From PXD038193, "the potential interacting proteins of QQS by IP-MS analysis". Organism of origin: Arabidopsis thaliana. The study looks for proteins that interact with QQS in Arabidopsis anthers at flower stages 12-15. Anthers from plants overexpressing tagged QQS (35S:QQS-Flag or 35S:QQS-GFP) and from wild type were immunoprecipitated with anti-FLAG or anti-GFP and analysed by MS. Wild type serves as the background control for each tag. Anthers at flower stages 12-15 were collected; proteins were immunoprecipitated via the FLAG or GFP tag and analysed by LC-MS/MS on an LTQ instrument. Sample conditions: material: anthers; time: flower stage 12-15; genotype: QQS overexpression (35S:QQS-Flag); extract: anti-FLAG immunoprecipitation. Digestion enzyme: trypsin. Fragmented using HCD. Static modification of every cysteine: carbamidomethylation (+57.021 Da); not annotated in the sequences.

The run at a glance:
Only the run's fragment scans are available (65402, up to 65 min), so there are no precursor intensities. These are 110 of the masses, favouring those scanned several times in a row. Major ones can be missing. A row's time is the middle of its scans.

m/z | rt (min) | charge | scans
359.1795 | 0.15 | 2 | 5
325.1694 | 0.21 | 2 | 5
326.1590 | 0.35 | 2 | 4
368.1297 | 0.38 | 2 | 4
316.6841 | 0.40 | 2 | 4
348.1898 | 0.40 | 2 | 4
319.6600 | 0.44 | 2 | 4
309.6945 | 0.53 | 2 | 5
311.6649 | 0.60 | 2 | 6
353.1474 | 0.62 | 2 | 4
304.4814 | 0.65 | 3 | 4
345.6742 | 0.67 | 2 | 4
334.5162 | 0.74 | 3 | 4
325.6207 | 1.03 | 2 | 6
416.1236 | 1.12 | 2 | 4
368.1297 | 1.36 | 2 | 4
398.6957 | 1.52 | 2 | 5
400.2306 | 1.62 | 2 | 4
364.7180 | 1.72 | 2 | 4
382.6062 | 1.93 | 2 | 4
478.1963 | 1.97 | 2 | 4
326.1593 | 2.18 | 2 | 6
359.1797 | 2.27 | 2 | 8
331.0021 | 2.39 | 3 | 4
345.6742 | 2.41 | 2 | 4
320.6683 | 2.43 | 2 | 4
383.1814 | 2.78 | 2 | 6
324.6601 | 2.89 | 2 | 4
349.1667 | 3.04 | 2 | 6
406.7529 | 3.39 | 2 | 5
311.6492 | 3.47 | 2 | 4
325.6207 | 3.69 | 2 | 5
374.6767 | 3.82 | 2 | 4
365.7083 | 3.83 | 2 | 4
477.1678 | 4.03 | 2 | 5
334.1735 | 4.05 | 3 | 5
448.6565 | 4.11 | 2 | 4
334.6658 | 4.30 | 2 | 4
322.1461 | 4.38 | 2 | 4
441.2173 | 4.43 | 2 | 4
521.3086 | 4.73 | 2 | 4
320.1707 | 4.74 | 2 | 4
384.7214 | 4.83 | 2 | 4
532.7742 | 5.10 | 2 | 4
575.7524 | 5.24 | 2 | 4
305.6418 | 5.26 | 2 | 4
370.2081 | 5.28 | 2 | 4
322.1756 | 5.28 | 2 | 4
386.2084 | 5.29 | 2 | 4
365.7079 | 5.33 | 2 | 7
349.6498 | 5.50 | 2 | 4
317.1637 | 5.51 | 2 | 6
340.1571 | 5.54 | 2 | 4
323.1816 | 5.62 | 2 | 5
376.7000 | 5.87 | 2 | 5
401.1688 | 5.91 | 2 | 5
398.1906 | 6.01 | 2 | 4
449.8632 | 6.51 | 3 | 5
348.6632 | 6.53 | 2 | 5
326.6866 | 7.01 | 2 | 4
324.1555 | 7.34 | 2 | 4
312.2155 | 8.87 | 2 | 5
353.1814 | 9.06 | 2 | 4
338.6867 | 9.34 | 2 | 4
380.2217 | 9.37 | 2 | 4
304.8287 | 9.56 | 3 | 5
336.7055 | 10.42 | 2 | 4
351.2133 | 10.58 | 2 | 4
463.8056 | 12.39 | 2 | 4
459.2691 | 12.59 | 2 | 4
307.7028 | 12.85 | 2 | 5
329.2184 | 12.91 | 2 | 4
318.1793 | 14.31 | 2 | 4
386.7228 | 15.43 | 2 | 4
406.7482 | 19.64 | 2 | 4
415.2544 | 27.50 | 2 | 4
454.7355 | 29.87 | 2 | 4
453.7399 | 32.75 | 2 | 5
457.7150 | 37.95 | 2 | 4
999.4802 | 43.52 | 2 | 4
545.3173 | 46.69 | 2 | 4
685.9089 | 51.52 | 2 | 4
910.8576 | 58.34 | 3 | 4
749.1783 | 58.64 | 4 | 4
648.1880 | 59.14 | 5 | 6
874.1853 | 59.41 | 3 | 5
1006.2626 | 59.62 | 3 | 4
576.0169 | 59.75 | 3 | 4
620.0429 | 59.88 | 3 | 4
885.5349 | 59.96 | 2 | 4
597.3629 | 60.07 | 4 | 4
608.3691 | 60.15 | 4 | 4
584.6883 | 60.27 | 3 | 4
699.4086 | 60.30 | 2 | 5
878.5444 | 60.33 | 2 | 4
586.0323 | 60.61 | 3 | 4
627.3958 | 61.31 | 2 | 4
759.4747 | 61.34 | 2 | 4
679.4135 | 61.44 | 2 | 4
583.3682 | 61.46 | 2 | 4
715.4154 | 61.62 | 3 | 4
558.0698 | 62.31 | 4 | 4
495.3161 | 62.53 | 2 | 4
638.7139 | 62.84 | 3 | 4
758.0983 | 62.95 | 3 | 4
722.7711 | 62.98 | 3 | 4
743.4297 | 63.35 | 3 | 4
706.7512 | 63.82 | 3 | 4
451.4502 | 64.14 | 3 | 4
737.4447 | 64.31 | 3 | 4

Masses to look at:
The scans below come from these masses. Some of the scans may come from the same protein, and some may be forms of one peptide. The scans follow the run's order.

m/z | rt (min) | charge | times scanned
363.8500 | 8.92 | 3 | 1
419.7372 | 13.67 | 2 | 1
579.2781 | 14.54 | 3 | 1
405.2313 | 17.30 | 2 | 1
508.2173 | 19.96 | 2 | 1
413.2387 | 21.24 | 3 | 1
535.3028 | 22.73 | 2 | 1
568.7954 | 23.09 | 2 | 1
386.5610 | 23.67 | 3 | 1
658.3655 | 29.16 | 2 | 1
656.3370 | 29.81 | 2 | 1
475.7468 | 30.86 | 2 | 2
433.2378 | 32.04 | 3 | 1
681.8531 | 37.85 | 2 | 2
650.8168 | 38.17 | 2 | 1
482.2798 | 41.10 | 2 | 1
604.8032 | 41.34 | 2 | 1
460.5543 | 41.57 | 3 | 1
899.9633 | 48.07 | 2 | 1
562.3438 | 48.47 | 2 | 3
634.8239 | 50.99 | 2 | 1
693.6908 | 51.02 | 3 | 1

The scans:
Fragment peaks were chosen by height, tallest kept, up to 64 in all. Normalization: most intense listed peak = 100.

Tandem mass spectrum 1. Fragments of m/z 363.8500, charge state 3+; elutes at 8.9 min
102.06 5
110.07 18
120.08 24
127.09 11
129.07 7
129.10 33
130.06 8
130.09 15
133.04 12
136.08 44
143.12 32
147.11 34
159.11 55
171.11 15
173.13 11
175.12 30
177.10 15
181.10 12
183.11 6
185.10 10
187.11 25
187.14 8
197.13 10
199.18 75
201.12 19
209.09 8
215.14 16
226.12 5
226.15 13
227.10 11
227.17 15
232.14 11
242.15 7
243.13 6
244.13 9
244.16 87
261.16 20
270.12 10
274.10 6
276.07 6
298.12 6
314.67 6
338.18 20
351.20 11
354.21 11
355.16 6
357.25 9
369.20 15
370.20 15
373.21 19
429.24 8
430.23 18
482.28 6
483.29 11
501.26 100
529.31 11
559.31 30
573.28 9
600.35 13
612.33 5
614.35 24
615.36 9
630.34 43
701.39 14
Best match: CDITAERPK - 98%
Fragment matches: 102.06 imm. E | 129.10 y(1)-H2O | 130.09 y(1)-NH3 | 133.04 a(1) | 147.11 y(1) | 226.15 y(2)-H2O | 244.16 y(2) | 276.07 b(2) | 351.20 y(6)++ | 529.31 y(4) | 600.35 y(5) | 701.39 y(6)

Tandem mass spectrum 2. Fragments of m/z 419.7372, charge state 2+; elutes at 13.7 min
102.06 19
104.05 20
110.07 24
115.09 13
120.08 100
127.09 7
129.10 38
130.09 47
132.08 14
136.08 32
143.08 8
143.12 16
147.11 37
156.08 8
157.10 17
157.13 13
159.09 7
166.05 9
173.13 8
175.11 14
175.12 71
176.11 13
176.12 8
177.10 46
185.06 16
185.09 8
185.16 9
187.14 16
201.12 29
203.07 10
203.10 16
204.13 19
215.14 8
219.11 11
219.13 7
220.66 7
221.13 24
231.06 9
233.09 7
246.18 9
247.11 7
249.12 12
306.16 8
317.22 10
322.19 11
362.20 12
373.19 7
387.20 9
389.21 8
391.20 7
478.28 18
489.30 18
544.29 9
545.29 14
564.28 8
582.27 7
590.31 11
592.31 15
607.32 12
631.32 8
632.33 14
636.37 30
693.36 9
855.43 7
Best match: TTFATAVK - 98%
Fragment matches: 120.08 imm. F | 129.10 y(1)-H2O | 130.09 y(1)-NH3 | 147.11 y(1) | 175.11 a(2) | 185.09 b(2)-H2O | 201.12 y(4)-NH3++ | 203.10 b(2) | 246.18 y(2) | 317.22 y(3) | 391.20 int(FATA) | 489.30 y(5) | 636.37 y(6)

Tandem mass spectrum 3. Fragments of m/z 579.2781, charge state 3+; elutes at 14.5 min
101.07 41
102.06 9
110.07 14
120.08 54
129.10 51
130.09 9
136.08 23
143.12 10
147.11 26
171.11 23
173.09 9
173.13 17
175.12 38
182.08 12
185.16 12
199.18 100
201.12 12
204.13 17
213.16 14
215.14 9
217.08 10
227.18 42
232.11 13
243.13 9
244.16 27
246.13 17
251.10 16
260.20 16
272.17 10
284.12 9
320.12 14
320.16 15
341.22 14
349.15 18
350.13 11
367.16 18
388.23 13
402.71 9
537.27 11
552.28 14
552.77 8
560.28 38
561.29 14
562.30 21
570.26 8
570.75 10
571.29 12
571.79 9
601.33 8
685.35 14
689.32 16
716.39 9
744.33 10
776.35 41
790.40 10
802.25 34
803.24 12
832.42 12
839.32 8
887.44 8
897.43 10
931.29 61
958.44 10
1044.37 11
Best match: LGSKPDSFQSEGDNVR - 99%
Fragment matches: 101.07 imm. Q | 102.06 imm. E | 120.08 imm. F | 143.12 a(2) | 171.11 b(2) | 175.12 y(1) | 350.13 int(DSF) | 388.23 y(3) | 560.28 y(5) | 685.35 b(7) | 689.32 y(6) | 776.35 y(7) | 832.42 b(8)

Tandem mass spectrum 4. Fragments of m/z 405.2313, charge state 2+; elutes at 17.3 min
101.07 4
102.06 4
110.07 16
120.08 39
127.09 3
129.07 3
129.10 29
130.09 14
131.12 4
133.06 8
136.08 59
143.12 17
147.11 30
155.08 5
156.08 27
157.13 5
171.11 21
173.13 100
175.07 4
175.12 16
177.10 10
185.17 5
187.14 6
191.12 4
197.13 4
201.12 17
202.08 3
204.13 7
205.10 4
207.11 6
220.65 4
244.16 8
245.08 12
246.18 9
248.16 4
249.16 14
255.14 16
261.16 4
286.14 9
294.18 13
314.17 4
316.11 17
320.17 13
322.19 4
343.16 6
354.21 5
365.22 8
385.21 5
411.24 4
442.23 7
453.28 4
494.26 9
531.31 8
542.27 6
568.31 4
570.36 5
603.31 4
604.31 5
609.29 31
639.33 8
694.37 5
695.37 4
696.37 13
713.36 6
Best match: LGADVVVH - 95%
Fragment matches: 110.07 imm. H | 143.12 a(2) | 156.08 y(1) | 171.11 b(2) | 255.14 y(2) | 354.21 y(3) | 453.28 y(4) | 568.31 y(5) | 696.37 y(7)

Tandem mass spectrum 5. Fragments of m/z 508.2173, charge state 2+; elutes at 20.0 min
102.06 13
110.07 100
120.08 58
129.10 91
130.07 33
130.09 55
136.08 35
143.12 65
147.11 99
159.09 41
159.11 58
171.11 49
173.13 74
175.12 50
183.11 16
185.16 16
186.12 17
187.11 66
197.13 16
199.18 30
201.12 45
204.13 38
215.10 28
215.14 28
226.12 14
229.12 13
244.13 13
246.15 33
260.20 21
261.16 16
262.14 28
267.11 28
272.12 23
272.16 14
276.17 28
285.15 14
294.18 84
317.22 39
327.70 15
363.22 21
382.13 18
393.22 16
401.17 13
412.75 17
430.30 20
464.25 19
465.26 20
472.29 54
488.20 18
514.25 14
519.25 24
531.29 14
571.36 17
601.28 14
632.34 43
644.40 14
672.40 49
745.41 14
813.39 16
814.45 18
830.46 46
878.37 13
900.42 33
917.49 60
Best match: HEDWWDK - 99%
Fragment matches: 102.06 imm. E | 110.07 imm. H | 129.10 y(1)-H2O | 130.09 y(1)-NH3 | 147.11 y(1) | 159.09 imm. W | 244.13 y(2)-H2O | 262.14 y(2) | 267.11 b(2) | 382.13 b(3) | 878.37 y(6)

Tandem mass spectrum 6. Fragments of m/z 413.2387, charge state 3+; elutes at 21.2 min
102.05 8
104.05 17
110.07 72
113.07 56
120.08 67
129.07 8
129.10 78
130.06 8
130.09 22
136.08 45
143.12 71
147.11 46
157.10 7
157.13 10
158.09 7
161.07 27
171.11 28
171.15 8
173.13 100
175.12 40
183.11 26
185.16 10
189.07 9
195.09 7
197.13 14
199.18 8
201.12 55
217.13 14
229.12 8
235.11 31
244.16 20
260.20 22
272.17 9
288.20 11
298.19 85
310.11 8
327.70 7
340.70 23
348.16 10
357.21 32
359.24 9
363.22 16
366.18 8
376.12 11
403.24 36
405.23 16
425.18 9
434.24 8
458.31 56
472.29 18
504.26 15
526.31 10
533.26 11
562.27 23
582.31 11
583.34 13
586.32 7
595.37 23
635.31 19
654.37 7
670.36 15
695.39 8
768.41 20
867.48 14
Best match: SLAVVNQIHTR - 99%
Fragment matches: 110.07 imm. H | 158.09 y(1)-NH3 | 173.13 a(2) | 175.12 y(1) | 183.11 b(2)-H2O | 201.12 b(2) | 244.16 a(3) | 434.24 y(7)++ | 526.31 y(4) | 654.37 y(5) | 768.41 y(6) | 867.48 y(7)

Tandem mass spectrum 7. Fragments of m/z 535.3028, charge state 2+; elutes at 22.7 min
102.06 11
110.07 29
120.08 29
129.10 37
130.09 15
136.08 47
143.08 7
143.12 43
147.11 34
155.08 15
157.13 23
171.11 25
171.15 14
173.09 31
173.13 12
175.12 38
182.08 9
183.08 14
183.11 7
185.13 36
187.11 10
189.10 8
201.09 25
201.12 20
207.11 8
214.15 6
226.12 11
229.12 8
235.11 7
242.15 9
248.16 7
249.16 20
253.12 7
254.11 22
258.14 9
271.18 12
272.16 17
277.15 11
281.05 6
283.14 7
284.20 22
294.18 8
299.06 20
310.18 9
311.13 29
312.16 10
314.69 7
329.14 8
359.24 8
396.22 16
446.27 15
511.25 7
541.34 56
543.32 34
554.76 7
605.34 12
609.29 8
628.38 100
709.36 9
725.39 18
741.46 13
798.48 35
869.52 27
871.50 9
Best match: EAAGISPGLVR - 99%
Fragment matches: 102.06 a(1) | 173.09 a(2) | 175.12 y(1) | 183.08 b(2)-H2O | 201.09 b(2) | 242.15 int(AGI) | 254.11 b(3)-H2O | 258.14 int(GIS) | 271.18 y(5)++ | 311.13 b(4)-H2O | 314.69 y(6)++ | 329.14 b(4) | 511.25 b(6)-H2O | 541.34 y(5) | 628.38 y(6) | 741.46 y(7) | 798.48 y(8) | 869.52 y(9)

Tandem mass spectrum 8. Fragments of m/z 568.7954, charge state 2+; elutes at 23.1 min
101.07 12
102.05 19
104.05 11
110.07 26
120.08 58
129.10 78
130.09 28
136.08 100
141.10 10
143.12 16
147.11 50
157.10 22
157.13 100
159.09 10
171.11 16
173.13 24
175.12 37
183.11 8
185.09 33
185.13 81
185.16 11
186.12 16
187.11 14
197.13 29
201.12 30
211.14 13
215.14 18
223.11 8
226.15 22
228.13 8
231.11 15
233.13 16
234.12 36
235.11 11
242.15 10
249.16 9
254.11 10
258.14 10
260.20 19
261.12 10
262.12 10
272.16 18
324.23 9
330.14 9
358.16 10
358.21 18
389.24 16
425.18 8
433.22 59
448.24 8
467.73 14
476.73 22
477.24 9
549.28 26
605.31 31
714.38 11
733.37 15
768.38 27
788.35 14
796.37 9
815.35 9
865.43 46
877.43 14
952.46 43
Best match: ALSPYSEELK - 99%
Fragment matches: 102.05 imm. E | 129.10 y(1)-H2O | 130.09 y(1)-NH3 | 136.08 imm. Y | 147.11 y(1) | 157.10 int(SP-CO) | 157.13 a(2) | 173.13 int(LS-CO) | 183.11 int(LS-H2O) | 185.09 int(SP) | 185.13 b(2) | 201.12 int(LS) | 233.13 int(PY-CO) | 260.20 y(2) | 261.12 int(PY) | 272.16 b(3) | 433.22 y(7)++ | 467.73 y(8)-H2O++ | 476.73 y(8)++ | 605.31 y(5) | 768.38 y(6) | 865.43 y(7) | 952.46 y(8)

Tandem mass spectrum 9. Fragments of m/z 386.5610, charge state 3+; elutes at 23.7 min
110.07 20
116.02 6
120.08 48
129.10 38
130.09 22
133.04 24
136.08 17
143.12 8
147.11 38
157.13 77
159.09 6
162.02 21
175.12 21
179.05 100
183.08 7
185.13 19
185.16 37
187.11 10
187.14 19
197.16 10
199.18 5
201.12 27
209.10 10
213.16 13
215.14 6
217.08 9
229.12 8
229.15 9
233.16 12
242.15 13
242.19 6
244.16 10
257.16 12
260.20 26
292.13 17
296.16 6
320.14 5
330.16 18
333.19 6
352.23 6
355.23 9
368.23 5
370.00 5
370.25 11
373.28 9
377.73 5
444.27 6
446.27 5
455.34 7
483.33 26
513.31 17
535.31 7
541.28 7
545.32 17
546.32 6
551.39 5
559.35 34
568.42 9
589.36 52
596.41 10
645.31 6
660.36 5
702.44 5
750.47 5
Best match: AQAHLYTIIK - 99%
Fragment matches: 110.07 imm. H | 129.10 y(1)-H2O | 130.09 y(1)-NH3 | 136.08 imm. Y | 147.11 y(1) | 183.08 b(2)-NH3 | 187.14 y(3)++ | 229.15 y(4)-NH3++ | 242.19 y(2)-H2O | 260.20 y(2) | 373.28 y(3) | 444.27 y(7)++ | 535.31 y(9)-NH3++ | 750.47 y(6)

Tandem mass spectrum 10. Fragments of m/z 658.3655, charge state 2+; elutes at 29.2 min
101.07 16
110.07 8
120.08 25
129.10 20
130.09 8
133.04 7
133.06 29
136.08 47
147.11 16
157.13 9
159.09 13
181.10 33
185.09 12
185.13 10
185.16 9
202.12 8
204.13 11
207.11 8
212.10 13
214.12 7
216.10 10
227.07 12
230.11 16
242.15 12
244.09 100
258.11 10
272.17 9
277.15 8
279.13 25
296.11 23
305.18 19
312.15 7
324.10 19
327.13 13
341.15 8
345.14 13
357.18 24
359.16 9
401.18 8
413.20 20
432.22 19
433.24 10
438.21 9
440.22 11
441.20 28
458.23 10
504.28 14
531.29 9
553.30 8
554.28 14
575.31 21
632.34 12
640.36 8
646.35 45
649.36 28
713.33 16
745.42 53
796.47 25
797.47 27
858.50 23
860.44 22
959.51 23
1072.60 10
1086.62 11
Best match: QTDLLVAAAQTGK - 99%
Fragment matches: 101.07 a(1) | 129.10 y(1)-H2O | 130.09 y(1)-NH3 | 147.11 y(1) | 202.12 a(2) | 204.13 y(2) | 212.10 b(2)-H2O | 214.12 int(AAA) | 230.11 b(2) | 242.15 int(VAA) | 305.18 y(3) | 327.13 b(3)-H2O | 345.14 b(3) | 433.24 y(4) | 440.22 b(4)-H2O | 441.20 b(4)-NH3 | 458.23 b(4) | 504.28 y(5) | 553.30 b(5)-H2O | 554.28 b(5)-NH3 | 575.31 y(6) | 646.35 y(7) | 649.36 prec-H2O++ | 745.42 y(8) | 858.50 y(9) | 1086.62 y(11)
Another precursor seems to contribute: DQIVDLTVGNNK [z=2] - 244.09 b(2) | 357.18 b(3) | 432.22 y(4) | 531.29 y(5) | 632.34 y(6) | 860.44 y(8) | 959.51 y(9) | 1072.60 y(10)

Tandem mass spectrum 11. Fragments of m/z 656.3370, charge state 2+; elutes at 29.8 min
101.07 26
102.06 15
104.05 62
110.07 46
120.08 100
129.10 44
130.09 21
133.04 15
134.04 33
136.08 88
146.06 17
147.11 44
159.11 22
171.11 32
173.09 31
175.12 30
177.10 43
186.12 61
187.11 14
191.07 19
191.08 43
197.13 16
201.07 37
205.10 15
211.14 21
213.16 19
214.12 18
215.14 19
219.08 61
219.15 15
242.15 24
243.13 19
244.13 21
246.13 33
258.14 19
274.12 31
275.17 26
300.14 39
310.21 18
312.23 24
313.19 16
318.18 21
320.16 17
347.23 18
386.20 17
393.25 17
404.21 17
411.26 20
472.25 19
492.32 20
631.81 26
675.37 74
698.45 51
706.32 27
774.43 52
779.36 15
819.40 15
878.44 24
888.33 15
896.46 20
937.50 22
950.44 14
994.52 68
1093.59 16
Best match: MSVGYVGTLEQK - 99%
Fragment matches: 101.07 imm. Q | 102.06 imm. E | 104.05 imm. M | 129.10 y(1)-H2O | 130.09 y(1)-NH3 | 136.08 imm. Y | 147.11 y(1) | 191.08 a(2) | 201.07 b(2)-H2O | 219.08 b(2) | 244.13 int(SVG) | 258.14 y(2)-NH3 | 275.17 y(2) | 300.14 b(3)-H2O | 320.16 int(VGY) | 386.20 y(3)-H2O | 404.21 y(3) | 675.37 y(6) | 774.43 y(7) | 937.50 y(8) | 994.52 y(9) | 1093.59 y(10)

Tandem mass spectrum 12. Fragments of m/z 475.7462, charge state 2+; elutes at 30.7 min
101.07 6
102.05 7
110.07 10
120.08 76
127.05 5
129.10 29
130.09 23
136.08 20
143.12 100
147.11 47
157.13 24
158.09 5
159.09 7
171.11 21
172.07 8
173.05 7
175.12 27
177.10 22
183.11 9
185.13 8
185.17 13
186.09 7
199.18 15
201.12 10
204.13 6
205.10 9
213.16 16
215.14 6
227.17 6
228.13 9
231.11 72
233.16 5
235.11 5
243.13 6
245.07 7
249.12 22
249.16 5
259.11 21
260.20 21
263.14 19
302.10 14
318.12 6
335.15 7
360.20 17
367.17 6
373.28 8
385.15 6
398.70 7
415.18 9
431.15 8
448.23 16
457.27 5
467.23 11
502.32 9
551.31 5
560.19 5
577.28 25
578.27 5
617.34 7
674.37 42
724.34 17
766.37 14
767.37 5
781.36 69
Best match: EFGDELLK - 99%
Fragment matches: 102.05 a(1) | 120.08 imm. F | 129.10 y(1)-H2O | 130.09 y(1)-NH3 | 147.11 y(1) | 249.12 a(2) | 259.11 b(2)-H2O | 260.20 y(2) | 302.10 int(GDE) | 373.28 y(3) | 415.18 int(GDEL) | 431.15 b(4)-H2O | 467.23 prec-NH3++ | 502.32 y(4) | 560.19 b(5)-H2O | 617.34 y(5) | 674.37 y(6)

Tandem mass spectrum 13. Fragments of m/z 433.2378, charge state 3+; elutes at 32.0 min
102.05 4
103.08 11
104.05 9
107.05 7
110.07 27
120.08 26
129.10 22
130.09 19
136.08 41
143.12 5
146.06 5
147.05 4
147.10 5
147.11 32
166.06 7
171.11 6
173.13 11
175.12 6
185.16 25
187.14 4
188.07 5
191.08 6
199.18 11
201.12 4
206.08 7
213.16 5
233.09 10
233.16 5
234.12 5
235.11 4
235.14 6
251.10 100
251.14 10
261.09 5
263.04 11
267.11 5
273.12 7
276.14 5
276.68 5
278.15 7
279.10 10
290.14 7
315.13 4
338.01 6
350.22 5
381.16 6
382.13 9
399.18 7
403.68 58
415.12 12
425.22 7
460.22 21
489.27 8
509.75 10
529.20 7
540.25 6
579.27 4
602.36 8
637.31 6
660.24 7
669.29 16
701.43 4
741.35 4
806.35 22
Best match: HFNPTVLNLSR - 90%
Fragment matches: 110.07 imm. H | 120.08 imm. F | 175.12 y(1) | 290.14 b(5)-H2O++ | 381.16 b(3)-H2O | 399.18 b(3) | 489.27 y(4) | 579.27 b(5)-H2O | 602.36 y(5) | 701.43 y(6)

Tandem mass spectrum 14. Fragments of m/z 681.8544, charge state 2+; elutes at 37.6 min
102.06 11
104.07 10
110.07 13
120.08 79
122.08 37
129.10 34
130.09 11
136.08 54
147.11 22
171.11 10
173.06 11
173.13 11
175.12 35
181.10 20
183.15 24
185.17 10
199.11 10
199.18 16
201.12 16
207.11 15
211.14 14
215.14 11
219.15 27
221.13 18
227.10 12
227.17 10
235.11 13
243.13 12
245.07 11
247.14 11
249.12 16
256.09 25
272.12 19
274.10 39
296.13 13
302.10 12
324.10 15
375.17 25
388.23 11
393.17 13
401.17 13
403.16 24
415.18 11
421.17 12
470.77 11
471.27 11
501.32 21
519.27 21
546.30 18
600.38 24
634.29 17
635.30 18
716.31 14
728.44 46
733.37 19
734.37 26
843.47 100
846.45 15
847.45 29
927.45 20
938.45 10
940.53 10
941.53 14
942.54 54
Best match: GDTFVDGAVIAAAR - 99%
Fragment matches: 120.08 imm. F | 173.06 b(2) | 175.12 y(1) | 256.09 b(3)-H2O | 274.10 b(3) | 388.23 y(4) | 393.17 a(4) | 403.16 b(4)-H2O | 421.17 b(4) | 501.32 y(5) | 600.38 y(6) | 728.44 y(8) | 843.47 y(9) | 942.54 y(10)
Another precursor seems to contribute: VGDELLVDGGMVR [z=2] - 272.12 b(3) | 401.17 b(4) | 519.27 y(5) | 634.29 y(6) | 733.37 y(7) | 846.45 y(8)

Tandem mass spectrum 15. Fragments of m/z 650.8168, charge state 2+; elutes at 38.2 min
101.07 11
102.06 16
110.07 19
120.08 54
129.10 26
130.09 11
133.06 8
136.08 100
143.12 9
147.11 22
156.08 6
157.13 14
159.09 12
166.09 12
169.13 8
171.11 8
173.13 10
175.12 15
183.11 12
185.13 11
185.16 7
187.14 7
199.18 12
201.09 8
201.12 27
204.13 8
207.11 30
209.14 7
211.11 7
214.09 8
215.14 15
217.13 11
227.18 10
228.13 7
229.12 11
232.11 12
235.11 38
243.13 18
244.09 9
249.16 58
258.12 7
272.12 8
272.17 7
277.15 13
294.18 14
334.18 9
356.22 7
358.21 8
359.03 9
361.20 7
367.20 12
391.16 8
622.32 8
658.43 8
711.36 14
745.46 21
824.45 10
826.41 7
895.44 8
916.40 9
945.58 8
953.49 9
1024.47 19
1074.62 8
Best match: YIECINVDFK - 80%
Fragment matches: 102.06 imm. E | 120.08 imm. F | 129.10 y(1)-H2O | 130.09 y(1)-NH3 | 136.08 imm. Y | 147.11 y(1) | 249.16 a(2) | 277.15 b(2) | 294.18 y(2) | 622.32 y(5) | 895.44 y(7) | 1024.47 y(8)

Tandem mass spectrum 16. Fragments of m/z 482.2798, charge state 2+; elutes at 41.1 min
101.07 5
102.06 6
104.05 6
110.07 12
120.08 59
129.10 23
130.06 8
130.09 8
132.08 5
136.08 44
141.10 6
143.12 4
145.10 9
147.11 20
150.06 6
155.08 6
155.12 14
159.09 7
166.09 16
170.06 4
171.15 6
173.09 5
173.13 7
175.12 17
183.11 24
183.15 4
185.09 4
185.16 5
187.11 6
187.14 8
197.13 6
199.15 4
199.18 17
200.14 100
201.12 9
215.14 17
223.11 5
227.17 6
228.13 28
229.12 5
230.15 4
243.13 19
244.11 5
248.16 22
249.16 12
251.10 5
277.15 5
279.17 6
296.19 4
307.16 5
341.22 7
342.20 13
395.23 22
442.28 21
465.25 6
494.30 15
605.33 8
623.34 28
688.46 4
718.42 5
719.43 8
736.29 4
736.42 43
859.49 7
Best match: NLIEVFTK - 99%
Fragment matches: 102.06 imm. E | 120.08 imm. F | 129.10 y(1)-H2O | 130.09 y(1)-NH3 | 147.11 y(1) | 199.18 int(LI-CO) | 200.14 a(2) | 215.14 int(IE-CO) | 227.17 int(LI) | 228.13 b(2) | 230.15 y(2)-H2O | 243.13 int(IE) | 248.16 y(2) | 341.22 b(3) | 342.20 int(IEV) | 395.23 y(3) | 494.30 y(4) | 605.33 y(5)-H2O | 623.34 y(5) | 718.42 y(6)-H2O | 736.42 y(6)

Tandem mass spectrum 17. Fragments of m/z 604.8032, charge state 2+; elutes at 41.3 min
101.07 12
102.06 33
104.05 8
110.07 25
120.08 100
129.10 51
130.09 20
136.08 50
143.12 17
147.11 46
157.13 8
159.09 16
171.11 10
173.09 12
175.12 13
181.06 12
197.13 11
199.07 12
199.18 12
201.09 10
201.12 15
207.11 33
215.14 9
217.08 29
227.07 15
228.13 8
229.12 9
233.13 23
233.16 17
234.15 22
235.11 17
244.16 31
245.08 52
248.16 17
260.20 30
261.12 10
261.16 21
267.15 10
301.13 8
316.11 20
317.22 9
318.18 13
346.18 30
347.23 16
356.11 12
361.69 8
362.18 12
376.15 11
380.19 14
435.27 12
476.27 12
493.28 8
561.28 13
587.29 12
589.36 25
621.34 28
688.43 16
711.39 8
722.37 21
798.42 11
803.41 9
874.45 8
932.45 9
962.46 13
Best match: EDEFVLELSK - 99%
Fragment matches: 102.06 a(1) | 120.08 imm. F | 129.10 y(1)-H2O | 130.09 y(1)-NH3 | 147.11 y(1) | 217.08 a(2) | 227.07 b(2)-H2O | 234.15 y(2) | 245.08 b(2) | 347.23 y(3) | 356.11 b(3)-H2O | 476.27 y(4) | 589.36 y(5) | 688.43 y(6)
Another precursor seems to contribute: ELHLQPYEEINWNK [z=3] - 261.16 y(2) | 380.19 b(3) | 561.28 y(4) | 621.34 b(5) | 803.41 y(6) | 932.45 y(7)

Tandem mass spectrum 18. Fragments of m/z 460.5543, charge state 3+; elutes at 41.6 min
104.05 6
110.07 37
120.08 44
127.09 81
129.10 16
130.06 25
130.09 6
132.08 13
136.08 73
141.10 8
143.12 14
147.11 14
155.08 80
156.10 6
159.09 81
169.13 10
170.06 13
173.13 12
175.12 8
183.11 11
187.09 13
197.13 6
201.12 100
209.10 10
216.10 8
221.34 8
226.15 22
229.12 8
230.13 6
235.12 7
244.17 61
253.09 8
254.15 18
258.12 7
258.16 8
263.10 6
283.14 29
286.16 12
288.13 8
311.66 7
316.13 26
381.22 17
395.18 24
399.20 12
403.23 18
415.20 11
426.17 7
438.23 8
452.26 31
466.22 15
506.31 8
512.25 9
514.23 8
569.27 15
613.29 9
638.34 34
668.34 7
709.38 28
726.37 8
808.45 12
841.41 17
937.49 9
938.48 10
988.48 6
Best match: DIYFDLVDHDK - 99%
Fragment matches: 110.07 imm. H | 120.08 imm. F | 129.10 y(1)-H2O | 130.09 y(1)-NH3 | 136.08 imm. Y | 147.11 y(1) | 201.12 a(2) | 229.12 b(2) | 399.20 y(3) | 426.17 int(YFD) | 514.23 y(4) | 613.29 y(5) | 726.37 y(6) | 841.41 y(7) | 988.48 y(8)
Another precursor seems to contribute: GPVWEVAWAHPK [z=3] - 155.08 b(2) | 244.17 y(2) | 254.15 b(3) | 381.22 y(3) | 452.26 y(4) | 569.27 b(5) | 638.34 y(5) | 668.34 b(6) | 709.38 y(6) | 808.45 y(7) | 937.49 y(8)

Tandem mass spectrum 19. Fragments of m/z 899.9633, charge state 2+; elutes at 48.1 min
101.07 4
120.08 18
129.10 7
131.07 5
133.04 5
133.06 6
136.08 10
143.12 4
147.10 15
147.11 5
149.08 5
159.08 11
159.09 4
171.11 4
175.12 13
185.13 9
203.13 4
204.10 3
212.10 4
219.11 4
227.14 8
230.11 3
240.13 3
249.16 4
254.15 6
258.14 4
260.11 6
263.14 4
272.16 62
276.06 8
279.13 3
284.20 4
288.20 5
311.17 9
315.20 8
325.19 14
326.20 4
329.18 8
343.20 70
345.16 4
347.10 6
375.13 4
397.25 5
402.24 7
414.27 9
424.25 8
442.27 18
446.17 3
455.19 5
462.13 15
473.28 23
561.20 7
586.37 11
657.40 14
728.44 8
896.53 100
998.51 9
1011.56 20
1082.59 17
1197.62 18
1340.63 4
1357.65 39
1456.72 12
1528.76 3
Best match: SALAVCDADPAAAIANIR - 99%
Fragment matches: 133.04 imm. C(cam) | 143.12 int(AV-CO) | 159.08 b(2) | 171.11 int(AV) | 175.12 y(1) | 185.13 int(AL) | 240.13 int(PAA) | 254.15 b(3)-H2O | 260.11 int(VC) | 272.16 b(3) | 276.06 int(CD) | 284.20 int(LAV) | 288.20 y(2) | 311.17 int(PAAA) | 315.20 a(4) | 325.19 b(4)-H2O | 343.20 b(4) | 347.10 int(CDA) | 402.24 y(3) | 414.27 a(5) | 424.25 b(5)-H2O | 442.27 b(5) | 446.17 int(AVCD) | 462.13 int(CDAD) | 473.28 y(4) | 586.37 y(5) | 657.40 y(6) | 728.44 y(7) | 896.53 y(9) | 1011.56 y(10) | 1082.59 y(11) | 1197.62 y(12) | 1340.63 y(13)-NH3 | 1357.65 y(13) | 1456.72 y(14)

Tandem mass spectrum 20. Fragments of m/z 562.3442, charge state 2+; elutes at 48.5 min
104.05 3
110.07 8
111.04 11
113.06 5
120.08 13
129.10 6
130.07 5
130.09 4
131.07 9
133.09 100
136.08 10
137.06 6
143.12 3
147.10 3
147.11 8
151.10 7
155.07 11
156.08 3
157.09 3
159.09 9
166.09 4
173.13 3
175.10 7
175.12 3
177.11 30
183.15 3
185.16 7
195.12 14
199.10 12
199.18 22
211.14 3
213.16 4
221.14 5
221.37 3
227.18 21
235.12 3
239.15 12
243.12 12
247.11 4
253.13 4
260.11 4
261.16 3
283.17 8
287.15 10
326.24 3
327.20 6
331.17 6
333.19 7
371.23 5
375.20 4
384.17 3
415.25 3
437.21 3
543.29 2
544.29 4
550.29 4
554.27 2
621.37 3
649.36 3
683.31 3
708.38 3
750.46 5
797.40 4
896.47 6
Best match: none found

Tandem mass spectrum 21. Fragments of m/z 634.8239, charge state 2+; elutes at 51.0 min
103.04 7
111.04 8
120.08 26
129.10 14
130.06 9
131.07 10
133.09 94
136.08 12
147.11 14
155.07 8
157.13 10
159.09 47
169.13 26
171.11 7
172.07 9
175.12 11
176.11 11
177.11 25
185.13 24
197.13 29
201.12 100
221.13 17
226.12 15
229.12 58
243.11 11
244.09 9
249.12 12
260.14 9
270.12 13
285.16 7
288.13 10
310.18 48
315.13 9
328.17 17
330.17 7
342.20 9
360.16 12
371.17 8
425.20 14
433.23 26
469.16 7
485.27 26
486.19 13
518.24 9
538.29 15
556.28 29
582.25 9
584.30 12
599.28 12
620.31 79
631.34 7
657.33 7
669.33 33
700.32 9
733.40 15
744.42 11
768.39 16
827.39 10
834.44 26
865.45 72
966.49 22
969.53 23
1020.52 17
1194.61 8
Best match: FTWTIPNFSR - 90%
Fragment matches: 120.08 imm. F | 159.09 imm. W | 175.12 y(1) | 221.13 a(2) | 249.12 b(2) | 518.24 b(4)-H2O | 620.31 y(5) | 733.40 y(6) | 834.44 y(7) | 1020.52 y(8)

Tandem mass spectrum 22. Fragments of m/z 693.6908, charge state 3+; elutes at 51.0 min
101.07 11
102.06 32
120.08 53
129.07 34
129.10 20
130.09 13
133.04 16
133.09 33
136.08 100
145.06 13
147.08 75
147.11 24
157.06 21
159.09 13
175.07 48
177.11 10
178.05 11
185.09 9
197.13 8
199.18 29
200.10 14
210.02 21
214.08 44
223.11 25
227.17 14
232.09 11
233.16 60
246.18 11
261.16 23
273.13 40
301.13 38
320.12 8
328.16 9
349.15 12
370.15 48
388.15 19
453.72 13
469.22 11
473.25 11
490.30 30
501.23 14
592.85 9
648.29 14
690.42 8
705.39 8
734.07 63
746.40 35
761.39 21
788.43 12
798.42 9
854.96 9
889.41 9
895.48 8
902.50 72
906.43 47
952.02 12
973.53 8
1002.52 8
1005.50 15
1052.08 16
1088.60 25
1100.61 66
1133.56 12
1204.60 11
Best match: FISGGADIIAGAVCGSENLVK selected as M+1 - 99%
Fragment matches: 102.06 imm. E | 120.08 imm. F | 129.10 y(1)-H2O | 130.09 y(1)-NH3 | 133.04 imm. C(cam) | 147.11 y(1) | 200.10 int(AGA) | 233.16 a(2) | 246.18 y(2) | 261.16 b(2) | 388.15 int(GSEN) | 453.72 y(8)++ | 648.29 b(7) | 746.40 y(7) | 761.39 b(8) | 889.41 y(8)-NH3 | 906.43 y(8) | 1002.52 b(11) | 1005.50 y(9) | 1133.56 y(11) | 1204.60 y(12)

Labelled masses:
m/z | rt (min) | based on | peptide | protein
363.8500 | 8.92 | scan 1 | CDITAERPK | GSTL3
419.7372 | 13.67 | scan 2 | TTFATAVK | PTAC14
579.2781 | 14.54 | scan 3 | LGSKPDSFQSEGDNVR | NPY5
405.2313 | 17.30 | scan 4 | LGADVVVH | MGL
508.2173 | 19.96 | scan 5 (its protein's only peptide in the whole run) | HEDWWDK | MUK11.15 (rests on one peptide)
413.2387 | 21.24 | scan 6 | SLAVVNQIHTR | UBP12
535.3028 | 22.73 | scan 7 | EAAGISPGLVR | MGL
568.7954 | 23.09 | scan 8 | ALSPYSEELK | NPY5
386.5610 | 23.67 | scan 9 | AQAHLYTIIK | UBP12
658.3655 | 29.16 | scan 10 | QTDLLVAAAQTGK | KDSA1
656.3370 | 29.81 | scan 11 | MSVGYVGTLEQK | MGL
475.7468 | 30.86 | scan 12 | EFGDELLK | GSTL3
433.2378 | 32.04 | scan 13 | HFNPTVLNLSR | MGL
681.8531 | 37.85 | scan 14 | GDTFVDGAVIAAAR | PTAC14
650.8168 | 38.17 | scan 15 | YIECINVDFK (uncertain) | UBP12, if the peptide is right
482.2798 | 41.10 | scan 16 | NLIEVFTK | AHA11
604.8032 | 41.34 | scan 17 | EDEFVLELSK | UBP12
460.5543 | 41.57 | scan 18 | DIYFDLVDHDK | UBP12
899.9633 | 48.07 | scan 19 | SALAVCDADPAAAIANIR | MGL
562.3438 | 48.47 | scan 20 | probably a PEG-type polymer or detergent, one of a series 44.026 Da apart in neutral mass | -
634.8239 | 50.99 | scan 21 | FTWTIPNFSR | UBP12
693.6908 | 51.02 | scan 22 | FISGGADIIAGAVCGSENLVK selected as M+1 | MGL

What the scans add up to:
- Scans 1 and 12: 2 peptides of Glutathione S-transferase L3 (GSTL3, Q9LZ06). These scans cover residues 118-125 and 194-202 of its 235 residues.
- Scans 2 and 14: 2 peptides of Protein PLASTID TRANSCRIPTIONALLY ACTIVE 14 (PTAC14, Q84JF5). These scans cover residues 384-397 and 451-458 of its 483 residues.
- Scans 3 and 8: 2 peptides of Phototropic-responsive NPH3 family protein NPY5 (NPY5, Q0WL52). These scans cover residues 6-21 and 160-169 of its 580 residues.
- Scans 4, 7, 11, 13, 19 and 22: 6 peptides of Methionine gamma-lyase (MGL, Q9SGU9). These scans cover residues 34-51, 98-108, 237-244, 249-269 and 408-430 of its 441 residues.
- Scans 6, 9, 17, 18 and 21: 5 peptides of Ubiquitin C-terminal hydrolase 12 (UBP12, Q9FPT1). These scans cover residues 57-66, 121-131, 562-571, 585-595 and 814-823 of its 1116 residues. Scan 15 may belong here too.